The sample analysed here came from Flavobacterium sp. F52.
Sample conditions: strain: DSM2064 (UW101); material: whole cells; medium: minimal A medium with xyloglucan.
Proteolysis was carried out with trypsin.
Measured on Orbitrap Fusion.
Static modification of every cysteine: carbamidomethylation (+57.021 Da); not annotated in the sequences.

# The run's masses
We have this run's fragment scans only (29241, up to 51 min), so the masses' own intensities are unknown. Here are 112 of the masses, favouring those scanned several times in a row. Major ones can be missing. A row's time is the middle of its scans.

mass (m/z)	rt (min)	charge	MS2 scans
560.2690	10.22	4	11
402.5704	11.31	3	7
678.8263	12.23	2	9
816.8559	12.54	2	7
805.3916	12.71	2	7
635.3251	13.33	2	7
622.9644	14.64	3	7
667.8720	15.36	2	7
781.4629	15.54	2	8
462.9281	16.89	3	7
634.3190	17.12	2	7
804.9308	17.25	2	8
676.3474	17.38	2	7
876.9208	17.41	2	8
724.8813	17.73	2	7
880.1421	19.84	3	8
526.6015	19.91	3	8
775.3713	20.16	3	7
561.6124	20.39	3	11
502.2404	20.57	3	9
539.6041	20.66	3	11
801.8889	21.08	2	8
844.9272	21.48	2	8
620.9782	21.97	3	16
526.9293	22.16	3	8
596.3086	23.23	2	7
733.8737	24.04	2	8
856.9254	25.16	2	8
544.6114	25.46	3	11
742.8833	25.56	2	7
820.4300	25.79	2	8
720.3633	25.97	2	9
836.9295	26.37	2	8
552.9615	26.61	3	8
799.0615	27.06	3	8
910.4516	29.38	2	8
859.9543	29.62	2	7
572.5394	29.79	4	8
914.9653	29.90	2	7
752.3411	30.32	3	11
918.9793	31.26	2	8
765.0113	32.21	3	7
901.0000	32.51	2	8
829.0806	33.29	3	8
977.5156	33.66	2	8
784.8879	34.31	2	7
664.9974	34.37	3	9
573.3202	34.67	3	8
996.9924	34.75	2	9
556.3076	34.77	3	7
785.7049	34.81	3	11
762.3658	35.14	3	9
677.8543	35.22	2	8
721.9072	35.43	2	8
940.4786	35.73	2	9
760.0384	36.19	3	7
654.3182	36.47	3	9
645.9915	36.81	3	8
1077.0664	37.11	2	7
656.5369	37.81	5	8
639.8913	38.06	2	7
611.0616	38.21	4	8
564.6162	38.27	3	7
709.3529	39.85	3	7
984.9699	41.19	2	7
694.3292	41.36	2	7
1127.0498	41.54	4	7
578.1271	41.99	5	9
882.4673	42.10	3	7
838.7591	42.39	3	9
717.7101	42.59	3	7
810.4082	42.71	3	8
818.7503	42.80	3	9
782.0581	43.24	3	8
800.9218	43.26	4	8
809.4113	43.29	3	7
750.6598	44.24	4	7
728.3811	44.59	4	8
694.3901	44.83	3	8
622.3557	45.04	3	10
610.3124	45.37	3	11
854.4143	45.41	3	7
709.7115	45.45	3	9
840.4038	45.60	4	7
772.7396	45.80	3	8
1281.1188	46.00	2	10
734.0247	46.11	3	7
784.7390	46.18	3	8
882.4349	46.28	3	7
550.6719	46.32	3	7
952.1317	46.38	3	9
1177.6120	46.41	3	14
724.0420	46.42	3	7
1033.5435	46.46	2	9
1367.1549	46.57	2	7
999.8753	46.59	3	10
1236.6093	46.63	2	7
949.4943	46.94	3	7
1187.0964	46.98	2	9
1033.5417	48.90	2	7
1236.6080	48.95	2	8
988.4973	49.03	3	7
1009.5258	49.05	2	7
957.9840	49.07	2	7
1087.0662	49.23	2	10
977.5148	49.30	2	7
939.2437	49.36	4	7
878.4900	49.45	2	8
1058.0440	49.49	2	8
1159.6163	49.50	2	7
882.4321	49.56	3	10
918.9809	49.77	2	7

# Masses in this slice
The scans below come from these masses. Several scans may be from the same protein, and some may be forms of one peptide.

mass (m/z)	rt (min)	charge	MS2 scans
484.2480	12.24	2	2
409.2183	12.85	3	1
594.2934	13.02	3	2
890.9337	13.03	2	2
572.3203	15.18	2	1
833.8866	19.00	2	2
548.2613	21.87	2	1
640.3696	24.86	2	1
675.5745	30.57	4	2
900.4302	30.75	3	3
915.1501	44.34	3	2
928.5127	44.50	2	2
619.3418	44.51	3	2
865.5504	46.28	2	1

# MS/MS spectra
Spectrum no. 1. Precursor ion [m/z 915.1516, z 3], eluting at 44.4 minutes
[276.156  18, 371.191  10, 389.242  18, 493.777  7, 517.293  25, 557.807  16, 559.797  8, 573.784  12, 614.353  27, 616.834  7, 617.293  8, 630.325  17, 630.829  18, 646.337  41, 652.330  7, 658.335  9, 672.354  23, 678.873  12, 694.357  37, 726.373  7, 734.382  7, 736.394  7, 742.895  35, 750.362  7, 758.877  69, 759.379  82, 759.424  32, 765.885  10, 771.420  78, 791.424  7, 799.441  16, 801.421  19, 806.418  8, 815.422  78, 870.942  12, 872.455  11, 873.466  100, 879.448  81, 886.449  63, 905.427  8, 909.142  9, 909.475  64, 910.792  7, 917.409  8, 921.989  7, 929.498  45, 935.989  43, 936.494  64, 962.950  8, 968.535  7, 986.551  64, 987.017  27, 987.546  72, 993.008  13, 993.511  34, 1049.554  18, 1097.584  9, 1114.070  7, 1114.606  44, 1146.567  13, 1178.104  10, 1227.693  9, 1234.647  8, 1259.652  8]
Sequence: IKDDSLVDPYIQELQLNLEQIEK, near certain, 99%
Marked peaks:
y_2 276.156
int. IQE 371.191
y_3 389.242
y_8 2+ 493.777
y_4 517.293
y_9 2+ 557.807
b_10 2+ 573.784
y_10 2+ 614.353
b_11 2+ 630.325
b_11 2+ isotope 630.829
y_5 646.337
b_6 672.354
y_11 2+ 678.873
b_12 2+ 694.357
y_12-NH3 2+ 734.382
y_12 2+ 742.895
b_13-NH3 2+ 750.362
b_13 2+ 758.877
b_13 2+ isotope 759.379
y_6 759.424
b_7 771.420
y_13 2+ 799.441
b_14-H2O 2+ 806.418
b_14 2+ 815.422
b_15-NH3 2+ 870.942
y_14-NH3 2+ 872.455
y_7 873.466
b_15 2+ 879.448
b_8 886.449
precursor-H2O 3+ 909.142
precursor-NH3 3+ 909.475
y_15 2+ 929.498
b_16 2+ 935.989
b_16 2+ isotope 936.494
y_8-H2O 968.535
y_8 986.551
y_16 2+ 987.017
y_8 isotope 987.546
b_17 2+ 993.008
b_18 2+ 1049.554
y_9-NH3 1097.584
b_19 2+ 1114.070
y_9 1114.606
b_10 1146.567
b_20 2+ 1178.104
y_10 1227.693
b_21 2+ 1234.647
b_11 1259.652

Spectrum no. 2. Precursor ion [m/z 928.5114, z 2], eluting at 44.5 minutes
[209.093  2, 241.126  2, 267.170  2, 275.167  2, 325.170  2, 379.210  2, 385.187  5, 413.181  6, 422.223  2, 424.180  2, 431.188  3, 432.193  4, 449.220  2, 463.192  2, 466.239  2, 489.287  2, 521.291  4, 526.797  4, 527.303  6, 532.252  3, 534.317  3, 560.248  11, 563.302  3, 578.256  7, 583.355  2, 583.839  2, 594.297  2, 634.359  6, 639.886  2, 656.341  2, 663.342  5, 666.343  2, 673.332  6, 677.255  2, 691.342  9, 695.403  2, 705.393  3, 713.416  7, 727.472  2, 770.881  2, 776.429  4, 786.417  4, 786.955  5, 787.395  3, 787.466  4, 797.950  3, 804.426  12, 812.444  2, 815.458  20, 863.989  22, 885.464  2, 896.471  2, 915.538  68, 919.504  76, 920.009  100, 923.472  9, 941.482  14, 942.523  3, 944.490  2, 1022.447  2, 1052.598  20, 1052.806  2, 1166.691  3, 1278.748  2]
Sequence: EPGFFLLHPLAIAAFGR, near certain, 99%
Marked peaks:
b_2-H2O 209.093
y_3 379.210
b_4-H2O 413.181
b_4 431.188
y_5 521.291
y_10 2+ 526.797
y_10 2+ isotope 527.303
b_5-H2O 560.248
b_5 578.256
y_11 2+ 583.355
y_6 634.359
y_12 2+ 639.886
a_6 663.342
b_6-H2O 673.332
b_6 691.342
y_7 705.393
y_13 2+ 713.416
a_7 776.429
b_7-H2O 786.417
y_14 2+ 786.955
b_7 804.426
y_15 2+ 815.458
y_16 2+ 863.989
y_9 915.538
precursor-H2O 2+ 919.504
precursor-NH3 2+ 920.009
b_8-H2O 923.472
b_8 941.482
y_10 1052.598
y_12 1278.748

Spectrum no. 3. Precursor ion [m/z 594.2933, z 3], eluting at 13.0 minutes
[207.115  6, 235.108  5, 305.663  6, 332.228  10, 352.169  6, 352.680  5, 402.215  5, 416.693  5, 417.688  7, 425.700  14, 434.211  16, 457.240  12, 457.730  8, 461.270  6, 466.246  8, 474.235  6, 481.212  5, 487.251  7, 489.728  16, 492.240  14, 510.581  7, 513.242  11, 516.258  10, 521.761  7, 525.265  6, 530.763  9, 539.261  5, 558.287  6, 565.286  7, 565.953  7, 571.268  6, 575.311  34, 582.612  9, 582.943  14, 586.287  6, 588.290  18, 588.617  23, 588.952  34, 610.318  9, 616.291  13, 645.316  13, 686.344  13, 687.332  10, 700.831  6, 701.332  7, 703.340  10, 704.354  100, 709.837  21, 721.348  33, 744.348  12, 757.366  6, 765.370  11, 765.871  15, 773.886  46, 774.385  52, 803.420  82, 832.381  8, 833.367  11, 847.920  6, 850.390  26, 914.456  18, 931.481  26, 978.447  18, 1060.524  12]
Sequence: SFKETQEQVENEGKK, near certain, 99%
From: Carboxyl-terminal processing protease (prc_2, A0AAC9GHC2, Flavobacterium anhuiense)
Marked peaks:
b_2 235.108
y_3 332.228
b_6-H2O 2+ 352.169
y_6 2+ 352.680
y_7 2+ 402.215
b_7-H2O 2+ 416.693
b_7 2+ 425.700
y_8-H2O 2+ 457.240
y_8-NH3 2+ 457.730
y_4 461.270
y_8 2+ 466.246
b_4-H2O 474.235
b_8-NH3 2+ 481.212
int. KETQ 487.251
b_8 2+ 489.728
b_4 492.240
y_13 3+ 516.258
y_9-H2O 2+ 521.761
y_9 2+ 530.763
b_9 2+ 539.261
y_5-NH3 558.287
y_5 575.311
precursor-H2O 3+ 588.290
precursor-NH3 3+ 588.617
precursor-NH3 3+ isotope 588.952
y_11 2+ 645.316
y_6-H2O 686.344
y_6-NH3 687.332
y_12-H2O 2+ 700.831
y_12-H2O 2+ isotope 701.332
b_6-H2O 703.340
y_6 704.354
y_12 2+ 709.837
b_6 721.348
y_13-NH3 2+ 765.370
y_13-NH3 2+ isotope 765.871
y_13 2+ 773.886
y_13 2+ isotope 774.385
y_7 803.420
b_7-H2O 832.381
b_7-NH3 833.367
b_7 850.390
y_8-NH3 914.456
y_8 931.481
b_8 978.447
y_9 1060.524

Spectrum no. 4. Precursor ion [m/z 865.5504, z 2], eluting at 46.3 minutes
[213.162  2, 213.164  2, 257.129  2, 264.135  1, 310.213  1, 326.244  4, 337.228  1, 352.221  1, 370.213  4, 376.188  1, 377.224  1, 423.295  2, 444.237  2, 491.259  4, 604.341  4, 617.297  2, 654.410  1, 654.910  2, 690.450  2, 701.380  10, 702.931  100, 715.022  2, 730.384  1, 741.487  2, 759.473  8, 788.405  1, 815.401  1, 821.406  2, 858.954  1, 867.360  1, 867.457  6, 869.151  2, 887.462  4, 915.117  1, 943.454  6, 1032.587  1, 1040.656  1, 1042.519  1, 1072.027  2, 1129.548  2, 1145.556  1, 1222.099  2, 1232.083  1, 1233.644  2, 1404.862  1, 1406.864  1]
Sequence: VIIPPGIWLTGPIILK, very likely, 90%
Marked peaks:
b_2 213.162
b_3 326.244
b_4 423.295
y_12 2+ 654.410
y_12 2+ isotope 654.910
b_7 690.450
y_13 2+ 702.931
y_7 741.487
y_14 2+ 759.473
y_9 1040.656
y_13 1404.862

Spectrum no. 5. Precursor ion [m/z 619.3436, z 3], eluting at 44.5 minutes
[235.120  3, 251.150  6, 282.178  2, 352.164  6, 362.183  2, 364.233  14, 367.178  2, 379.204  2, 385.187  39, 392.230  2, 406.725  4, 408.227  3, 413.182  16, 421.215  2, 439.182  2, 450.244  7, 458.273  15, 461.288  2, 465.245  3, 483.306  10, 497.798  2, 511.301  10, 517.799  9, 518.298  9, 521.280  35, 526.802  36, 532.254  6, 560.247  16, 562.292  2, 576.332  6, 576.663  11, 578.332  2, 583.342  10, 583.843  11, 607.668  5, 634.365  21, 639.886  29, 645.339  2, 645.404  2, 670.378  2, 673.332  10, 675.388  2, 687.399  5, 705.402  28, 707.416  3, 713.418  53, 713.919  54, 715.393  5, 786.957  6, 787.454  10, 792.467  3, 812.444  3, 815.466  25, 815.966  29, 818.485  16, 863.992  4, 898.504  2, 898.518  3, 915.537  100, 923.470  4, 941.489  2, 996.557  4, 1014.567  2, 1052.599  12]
The same neutral mass as scan 2, at another charge and at about the same time. Recurring here: that scan's y_10, y_10 2+, y_11 2+, y_12 2+, y_13 2+, y_14 2+, y_15 2+ and y_16 2+.
Sequence: EPGFFLLHPLAIAAFGR, near certain, 99%
Marked peaks:
int. HP 235.120
int. LH 251.150
int. PLA 282.178
int. GFF 352.164
y_3-NH3 362.183
int. LLH 364.233
y_3 379.204
int. FFL 408.227
b_4-H2O 413.182
y_4 450.244
y_9 2+ 458.273
int. LLHP 461.288
int. GFFL 465.245
int. FLLH 511.301
y_5 521.280
y_10 2+ 526.802
b_5-H2O 560.247
y_16 3+ 576.332
y_16 3+ isotope 576.663
y_11 2+ 583.342
y_11 2+ isotope 583.843
y_6 634.365
y_12 2+ 639.886
b_6-H2O 673.332
int. PGFFLL 675.388
y_7 705.402
y_13 2+ 713.418
y_13 2+ isotope 713.919
y_14 2+ 786.957
y_14 2+ isotope 787.454
y_15 2+ 815.466
y_15 2+ isotope 815.966
y_8 818.485
y_16 2+ 863.992
y_9-NH3 898.518
y_9 915.537
b_8-H2O 923.470
b_8 941.489
y_10 1052.599

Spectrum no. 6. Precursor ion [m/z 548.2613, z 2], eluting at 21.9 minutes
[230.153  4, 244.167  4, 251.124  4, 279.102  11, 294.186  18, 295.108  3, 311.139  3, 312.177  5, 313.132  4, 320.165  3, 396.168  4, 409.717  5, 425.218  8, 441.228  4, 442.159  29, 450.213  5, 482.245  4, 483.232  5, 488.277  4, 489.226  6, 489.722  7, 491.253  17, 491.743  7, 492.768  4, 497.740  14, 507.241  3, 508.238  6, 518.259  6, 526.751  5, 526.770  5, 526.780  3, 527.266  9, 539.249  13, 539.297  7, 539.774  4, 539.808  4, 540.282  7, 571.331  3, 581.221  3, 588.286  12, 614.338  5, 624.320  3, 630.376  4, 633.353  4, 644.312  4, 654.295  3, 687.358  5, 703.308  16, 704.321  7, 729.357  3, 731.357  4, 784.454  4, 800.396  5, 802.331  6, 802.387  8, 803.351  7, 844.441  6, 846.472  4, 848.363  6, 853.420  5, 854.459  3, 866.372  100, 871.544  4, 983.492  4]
Sequence: TKYDYMFK, near certain, 99%
From: Outer membrane protein (SAMN02927916_0220, A0ABY0M5C9, Flavobacterium anhuiense)
Marked peaks:
b_2 230.153
y_2 294.186
int. YM 295.108
y_3 425.218
int. YDY 442.159
y_7-NH3 2+ 489.226
y_7 2+ 497.740
b_4 508.238
precursor-H2O 2+ 539.249
y_4 588.286
y_5 703.308
b_6 802.331
y_6-H2O 848.363
y_6 866.372

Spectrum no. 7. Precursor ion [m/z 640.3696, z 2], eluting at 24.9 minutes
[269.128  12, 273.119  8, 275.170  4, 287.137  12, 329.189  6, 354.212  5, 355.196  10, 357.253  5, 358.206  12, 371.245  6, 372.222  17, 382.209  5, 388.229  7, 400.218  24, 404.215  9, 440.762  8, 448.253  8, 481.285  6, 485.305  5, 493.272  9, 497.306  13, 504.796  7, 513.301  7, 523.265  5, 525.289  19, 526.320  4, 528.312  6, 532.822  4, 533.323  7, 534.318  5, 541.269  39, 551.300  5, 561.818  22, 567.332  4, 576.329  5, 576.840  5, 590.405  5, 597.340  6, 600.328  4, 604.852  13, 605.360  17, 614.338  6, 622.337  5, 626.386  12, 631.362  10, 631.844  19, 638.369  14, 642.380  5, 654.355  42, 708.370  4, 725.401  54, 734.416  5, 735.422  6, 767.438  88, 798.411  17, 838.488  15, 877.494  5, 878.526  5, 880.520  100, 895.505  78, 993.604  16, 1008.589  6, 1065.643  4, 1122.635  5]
Sequence: AGSAIILLHEGAK, near certain, 99%
Marked peaks:
y_3 275.170
b_4 287.137
a_5 372.222
b_5-H2O 382.209
b_5 400.218
y_4 404.215
y_8 2+ 440.762
a_6 485.305
int. LLHE 493.272
y_9 2+ 497.306
b_6 513.301
y_5-H2O 523.265
y_10 2+ 532.822
y_5 541.269
y_11-H2O 2+ 567.332
y_12 2+ 604.852
b_7 626.386
precursor-H2O 2+ 631.362
y_6 654.355
y_7 767.438
y_8 880.520
y_9 993.604

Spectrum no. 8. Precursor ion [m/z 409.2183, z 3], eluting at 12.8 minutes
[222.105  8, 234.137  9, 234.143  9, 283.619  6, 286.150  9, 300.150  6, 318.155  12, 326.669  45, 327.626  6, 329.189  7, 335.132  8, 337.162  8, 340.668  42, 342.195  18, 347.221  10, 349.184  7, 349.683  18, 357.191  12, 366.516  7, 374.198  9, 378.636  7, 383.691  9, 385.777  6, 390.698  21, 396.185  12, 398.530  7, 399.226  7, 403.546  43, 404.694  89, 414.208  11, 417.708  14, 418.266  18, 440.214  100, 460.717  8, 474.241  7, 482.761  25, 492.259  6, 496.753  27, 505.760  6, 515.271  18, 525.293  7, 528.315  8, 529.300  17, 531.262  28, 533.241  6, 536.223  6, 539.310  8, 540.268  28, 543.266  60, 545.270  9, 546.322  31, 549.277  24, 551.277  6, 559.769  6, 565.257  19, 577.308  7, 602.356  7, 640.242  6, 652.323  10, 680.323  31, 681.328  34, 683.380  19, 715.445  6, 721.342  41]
Sequence: REAWHQALSK, near certain, 99%
From: Carboxyl-terminal processing protease (prc_2, A0AAC9GHC2, Flavobacterium anhuiense)
Marked peaks:
y_2 234.143
b_2 286.150
a_3 329.189
int. HQA 337.162
b_5 2+ 340.668
y_6 2+ 342.195
b_3 357.191
b_6-NH3 2+ 396.185
precursor-NH3 3+ 403.546
b_6 2+ 404.694
y_4 418.266
b_7 2+ 440.214
b_8 2+ 496.753
a_4 515.271
y_5-H2O 528.315
y_5-NH3 529.300
b_9-H2O 2+ 531.262
b_9 2+ 540.268
b_4 543.266
y_5 546.322
b_5 680.323
y_6 683.380

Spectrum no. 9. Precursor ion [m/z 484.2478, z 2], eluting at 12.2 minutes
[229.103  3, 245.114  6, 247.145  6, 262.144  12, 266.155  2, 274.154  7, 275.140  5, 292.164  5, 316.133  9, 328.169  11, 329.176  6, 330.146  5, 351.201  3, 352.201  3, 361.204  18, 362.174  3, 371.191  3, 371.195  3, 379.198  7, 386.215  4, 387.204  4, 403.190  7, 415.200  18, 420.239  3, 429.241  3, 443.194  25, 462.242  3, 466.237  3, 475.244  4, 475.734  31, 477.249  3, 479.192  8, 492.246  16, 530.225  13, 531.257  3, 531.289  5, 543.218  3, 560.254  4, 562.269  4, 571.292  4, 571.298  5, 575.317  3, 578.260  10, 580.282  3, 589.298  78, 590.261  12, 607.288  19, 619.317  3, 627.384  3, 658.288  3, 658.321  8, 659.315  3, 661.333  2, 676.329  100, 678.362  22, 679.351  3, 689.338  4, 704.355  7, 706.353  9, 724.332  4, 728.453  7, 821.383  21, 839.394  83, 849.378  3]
Sequence: KYSPMVDK, near certain, 99%
Marked peaks:
y_2-NH3 245.114
b_2-H2O 274.154
b_2-NH3 275.140
b_2 292.164
int. SPM 316.133
int. PMV 328.169
a_3 351.201
y_3 361.204
b_3 379.198
int. SPMV 415.200
int. PMVD 443.194
precursor-H2O 2+ 475.244
precursor-NH3 2+ 475.734
int. YSPM 479.192
y_4 492.246
y_5-H2O 571.292
y_5 589.298
b_5-NH3 590.261
b_5 607.288
y_6-H2O 658.321
y_6 676.329
a_6 678.362
b_6 706.353
b_7 821.383
y_7 839.394

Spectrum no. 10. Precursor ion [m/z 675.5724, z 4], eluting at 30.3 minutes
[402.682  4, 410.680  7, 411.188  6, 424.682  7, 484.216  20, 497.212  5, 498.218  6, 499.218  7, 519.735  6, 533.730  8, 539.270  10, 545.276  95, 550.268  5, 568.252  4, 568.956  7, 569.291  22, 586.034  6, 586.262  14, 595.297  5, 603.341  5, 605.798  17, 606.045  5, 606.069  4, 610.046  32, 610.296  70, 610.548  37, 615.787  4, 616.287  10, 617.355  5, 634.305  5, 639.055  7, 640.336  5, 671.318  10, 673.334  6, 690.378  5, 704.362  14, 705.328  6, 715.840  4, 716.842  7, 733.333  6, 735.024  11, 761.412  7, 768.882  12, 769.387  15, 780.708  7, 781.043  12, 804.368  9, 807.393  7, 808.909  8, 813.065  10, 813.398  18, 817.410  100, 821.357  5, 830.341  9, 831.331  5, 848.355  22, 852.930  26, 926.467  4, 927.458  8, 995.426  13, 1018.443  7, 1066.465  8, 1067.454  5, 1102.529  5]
Sequence: FDPHTSYFAPEEKDRFDVNISGK, very likely, 90%
From: Carboxyl-terminal processing protease (prc_2, A0AAC9GHC2, Flavobacterium anhuiense)
Marked peaks:
b_7 2+ 424.682
b_4 497.212
b_8 2+ 498.218
int. TSYF 499.218
b_9 2+ 533.730
y_14 3+ 545.276
y_15 3+ 568.956
int. PHTSY 586.262
y_21 4+ 610.046
y_21 4+ isotope 610.296
y_21 4+ 2nd isotope 610.548
y_6 617.355
precursor-NH3 4+ 671.318
y_12 2+ 704.362
int. PHTSYF 733.333
y_19 3+ 735.024
y_13 2+ 768.882
y_13 2+ isotope 769.387
y_20 3+ 780.708
y_20 3+ isotope 781.043
y_14-NH3 2+ 808.909
y_21 3+ 813.065
y_21 3+ isotope 813.398
y_14 2+ 817.410
b_7-H2O 830.341
b_7 848.355
y_15 2+ 852.930
y_16 2+ 926.467
b_8 995.426
b_9 1066.465

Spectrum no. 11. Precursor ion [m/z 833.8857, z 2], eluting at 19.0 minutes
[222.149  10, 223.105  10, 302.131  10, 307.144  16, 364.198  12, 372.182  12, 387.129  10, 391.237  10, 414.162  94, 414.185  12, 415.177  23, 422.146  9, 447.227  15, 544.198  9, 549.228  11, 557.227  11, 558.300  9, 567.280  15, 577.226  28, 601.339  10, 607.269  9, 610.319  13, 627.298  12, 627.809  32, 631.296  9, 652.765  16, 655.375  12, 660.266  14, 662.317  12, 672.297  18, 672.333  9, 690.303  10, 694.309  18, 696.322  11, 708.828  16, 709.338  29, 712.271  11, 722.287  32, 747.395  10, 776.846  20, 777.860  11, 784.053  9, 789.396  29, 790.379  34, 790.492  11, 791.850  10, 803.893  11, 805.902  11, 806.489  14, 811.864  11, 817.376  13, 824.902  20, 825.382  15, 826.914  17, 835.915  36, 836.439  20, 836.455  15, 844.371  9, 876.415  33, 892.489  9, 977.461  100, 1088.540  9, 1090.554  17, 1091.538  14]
Sequence: SYYYITSGENEGKR, near certain, 99%
Marked peaks:
a_2 223.105
b_3 414.162
a_4 549.228
b_4 577.226
y_11 2+ 627.298
a_5 662.317
b_5-H2O 672.297
b_5 690.303
y_12 2+ 708.828
y_7 789.396
y_13 2+ 790.379
precursor-NH3 2+ 825.382
y_8 876.415
y_9 977.461
y_10 1090.554

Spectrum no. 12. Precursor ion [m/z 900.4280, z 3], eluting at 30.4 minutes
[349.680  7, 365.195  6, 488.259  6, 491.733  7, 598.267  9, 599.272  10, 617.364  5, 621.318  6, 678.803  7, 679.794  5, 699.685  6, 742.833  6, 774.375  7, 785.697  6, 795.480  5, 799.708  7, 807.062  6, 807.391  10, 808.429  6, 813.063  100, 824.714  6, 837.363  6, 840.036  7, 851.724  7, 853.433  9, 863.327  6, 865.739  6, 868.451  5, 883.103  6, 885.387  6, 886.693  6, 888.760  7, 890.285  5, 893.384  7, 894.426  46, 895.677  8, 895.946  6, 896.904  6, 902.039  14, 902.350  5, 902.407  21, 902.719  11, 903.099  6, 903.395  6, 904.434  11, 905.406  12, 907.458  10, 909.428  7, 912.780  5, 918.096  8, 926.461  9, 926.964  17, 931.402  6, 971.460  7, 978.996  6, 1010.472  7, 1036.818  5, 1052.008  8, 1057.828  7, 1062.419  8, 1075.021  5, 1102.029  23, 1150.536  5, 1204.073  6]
Same neutral mass as scan 10, in a different charge state and at about the same time. Shared peaks include that scan's y_6, y_16 2+ and y_21 3+.
Sequence: FDPHTSYFAPEEKDRFDVNISGK, toss-up, 60%
From: Carboxyl-terminal processing protease (prc_2, A0AAC9GHC2, Flavobacterium anhuiense), if the peptide is right
Marked peaks:
b_5 598.267
y_6 617.364
y_21 3+ 813.063
precursor-H2O 3+ 894.426
b_15-NH3 2+ 902.407
y_16 2+ 926.461
y_16 2+ isotope 926.964
y_19 2+ 1102.029

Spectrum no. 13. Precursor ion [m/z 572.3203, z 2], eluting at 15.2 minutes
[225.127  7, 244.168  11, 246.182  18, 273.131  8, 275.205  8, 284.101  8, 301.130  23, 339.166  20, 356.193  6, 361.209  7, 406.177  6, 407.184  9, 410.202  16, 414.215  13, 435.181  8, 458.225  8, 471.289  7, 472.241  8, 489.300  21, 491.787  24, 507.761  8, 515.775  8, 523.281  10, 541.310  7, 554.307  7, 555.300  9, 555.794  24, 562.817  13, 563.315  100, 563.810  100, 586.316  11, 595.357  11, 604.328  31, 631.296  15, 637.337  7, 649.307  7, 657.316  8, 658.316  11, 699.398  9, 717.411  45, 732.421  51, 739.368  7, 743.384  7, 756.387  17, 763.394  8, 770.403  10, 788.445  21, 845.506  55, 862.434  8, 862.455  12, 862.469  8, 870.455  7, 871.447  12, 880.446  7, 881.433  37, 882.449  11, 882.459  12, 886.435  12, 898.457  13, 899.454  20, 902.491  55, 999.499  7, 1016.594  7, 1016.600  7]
Sequence: QLNALDKDVK, near certain, 99%
Marked peaks:
b_2-NH3 225.127
y_2 246.182
b_3-NH3 339.166
b_3 356.193
y_3 361.209
b_4-NH3 410.202
int. DKDV 458.225
y_4-H2O 471.289
int. LDKD 472.241
y_4 489.300
b_5-NH3 523.281
precursor-H2O 2+ 563.315
precursor-NH3 2+ 563.810
y_5-H2O 586.316
y_5 604.328
b_6-H2O 637.337
y_6-H2O 699.398
y_6 717.411
y_7 788.445
b_8-H2O 880.446
b_8-NH3 881.433
b_8 898.457
y_8 902.491

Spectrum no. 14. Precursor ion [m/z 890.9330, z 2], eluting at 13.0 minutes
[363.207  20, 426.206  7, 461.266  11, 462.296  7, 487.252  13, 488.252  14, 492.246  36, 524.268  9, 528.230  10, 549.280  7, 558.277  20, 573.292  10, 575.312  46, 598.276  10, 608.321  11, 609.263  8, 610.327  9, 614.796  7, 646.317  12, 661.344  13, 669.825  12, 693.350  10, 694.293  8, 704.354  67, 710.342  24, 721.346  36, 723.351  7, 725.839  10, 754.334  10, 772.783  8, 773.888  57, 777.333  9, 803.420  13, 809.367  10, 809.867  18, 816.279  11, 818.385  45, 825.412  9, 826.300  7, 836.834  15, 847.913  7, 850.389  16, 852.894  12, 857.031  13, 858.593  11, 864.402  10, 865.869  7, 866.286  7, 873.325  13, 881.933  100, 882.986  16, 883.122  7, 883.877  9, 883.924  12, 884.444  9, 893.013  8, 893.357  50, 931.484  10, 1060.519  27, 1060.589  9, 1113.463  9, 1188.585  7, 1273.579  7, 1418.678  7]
The same neutral mass as scan 3, at another charge and at about the same time. The peaks in common include that scan's b_7, y_4, y_5, y_6, y_7, y_8, y_9 and y_13 2+.
Sequence: SFKETQEQVENEGKK, near certain, 99%
From: Carboxyl-terminal processing protease (prc_2, A0AAC9GHC2, Flavobacterium anhuiense)
Marked peaks:
b_3 363.207
y_4 461.266
int. KETQ 487.252
b_4 492.246
y_5-NH3 558.277
y_5 575.312
a_6 693.350
y_6 704.354
b_6 721.346
y_13 2+ 773.888
y_7 803.420
b_14-NH3 2+ 809.367
b_14-NH3 2+ isotope 809.867
b_7 850.389
precursor-H2O 2+ 881.933
y_8 931.484
y_9 1060.519
y_10 1188.585
y_12 1418.678

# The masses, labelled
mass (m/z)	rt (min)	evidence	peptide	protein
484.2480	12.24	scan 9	KYSPMVDK	-
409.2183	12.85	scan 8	REAWHQALSK	Carboxyl-terminal processing protease (A0AAC9GHC2)
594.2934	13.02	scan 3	SFKETQEQVENEGKK	Carboxyl-terminal processing protease (A0AAC9GHC2)
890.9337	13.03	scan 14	SFKETQEQVENEGKK	Carboxyl-terminal processing protease (A0AAC9GHC2)
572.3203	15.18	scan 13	QLNALDKDVK	-
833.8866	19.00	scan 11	SYYYITSGENEGKR	-
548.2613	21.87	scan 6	TKYDYMFK	Outer membrane protein (A0ABY0M5C9)
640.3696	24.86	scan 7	AGSAIILLHEGAK	-
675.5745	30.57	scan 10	FDPHTSYFAPEEKDRFDVNISGK	Carboxyl-terminal processing protease (A0AAC9GHC2)
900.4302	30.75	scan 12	FDPHTSYFAPEEKDRFDVNISGK (uncertain)	Carboxyl-terminal processing protease (A0AAC9GHC2), if the peptide is right
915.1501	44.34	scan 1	IKDDSLVDPYIQELQLNLEQIEK	-
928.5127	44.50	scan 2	EPGFFLLHPLAIAAFGR	-
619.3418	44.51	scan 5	EPGFFLLHPLAIAAFGR	-
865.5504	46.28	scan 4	VIIPPGIWLTGPIILK	-

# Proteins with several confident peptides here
- Scans 3, 8, 10 and 14: 3 peptides of Carboxyl-terminal processing protease (prc_2, A0AAC9GHC2, Flavobacterium anhuiense). These scans cover residues 244-266, 635-649 and 682-691 of its 727 residues. Scan 12 may belong here too.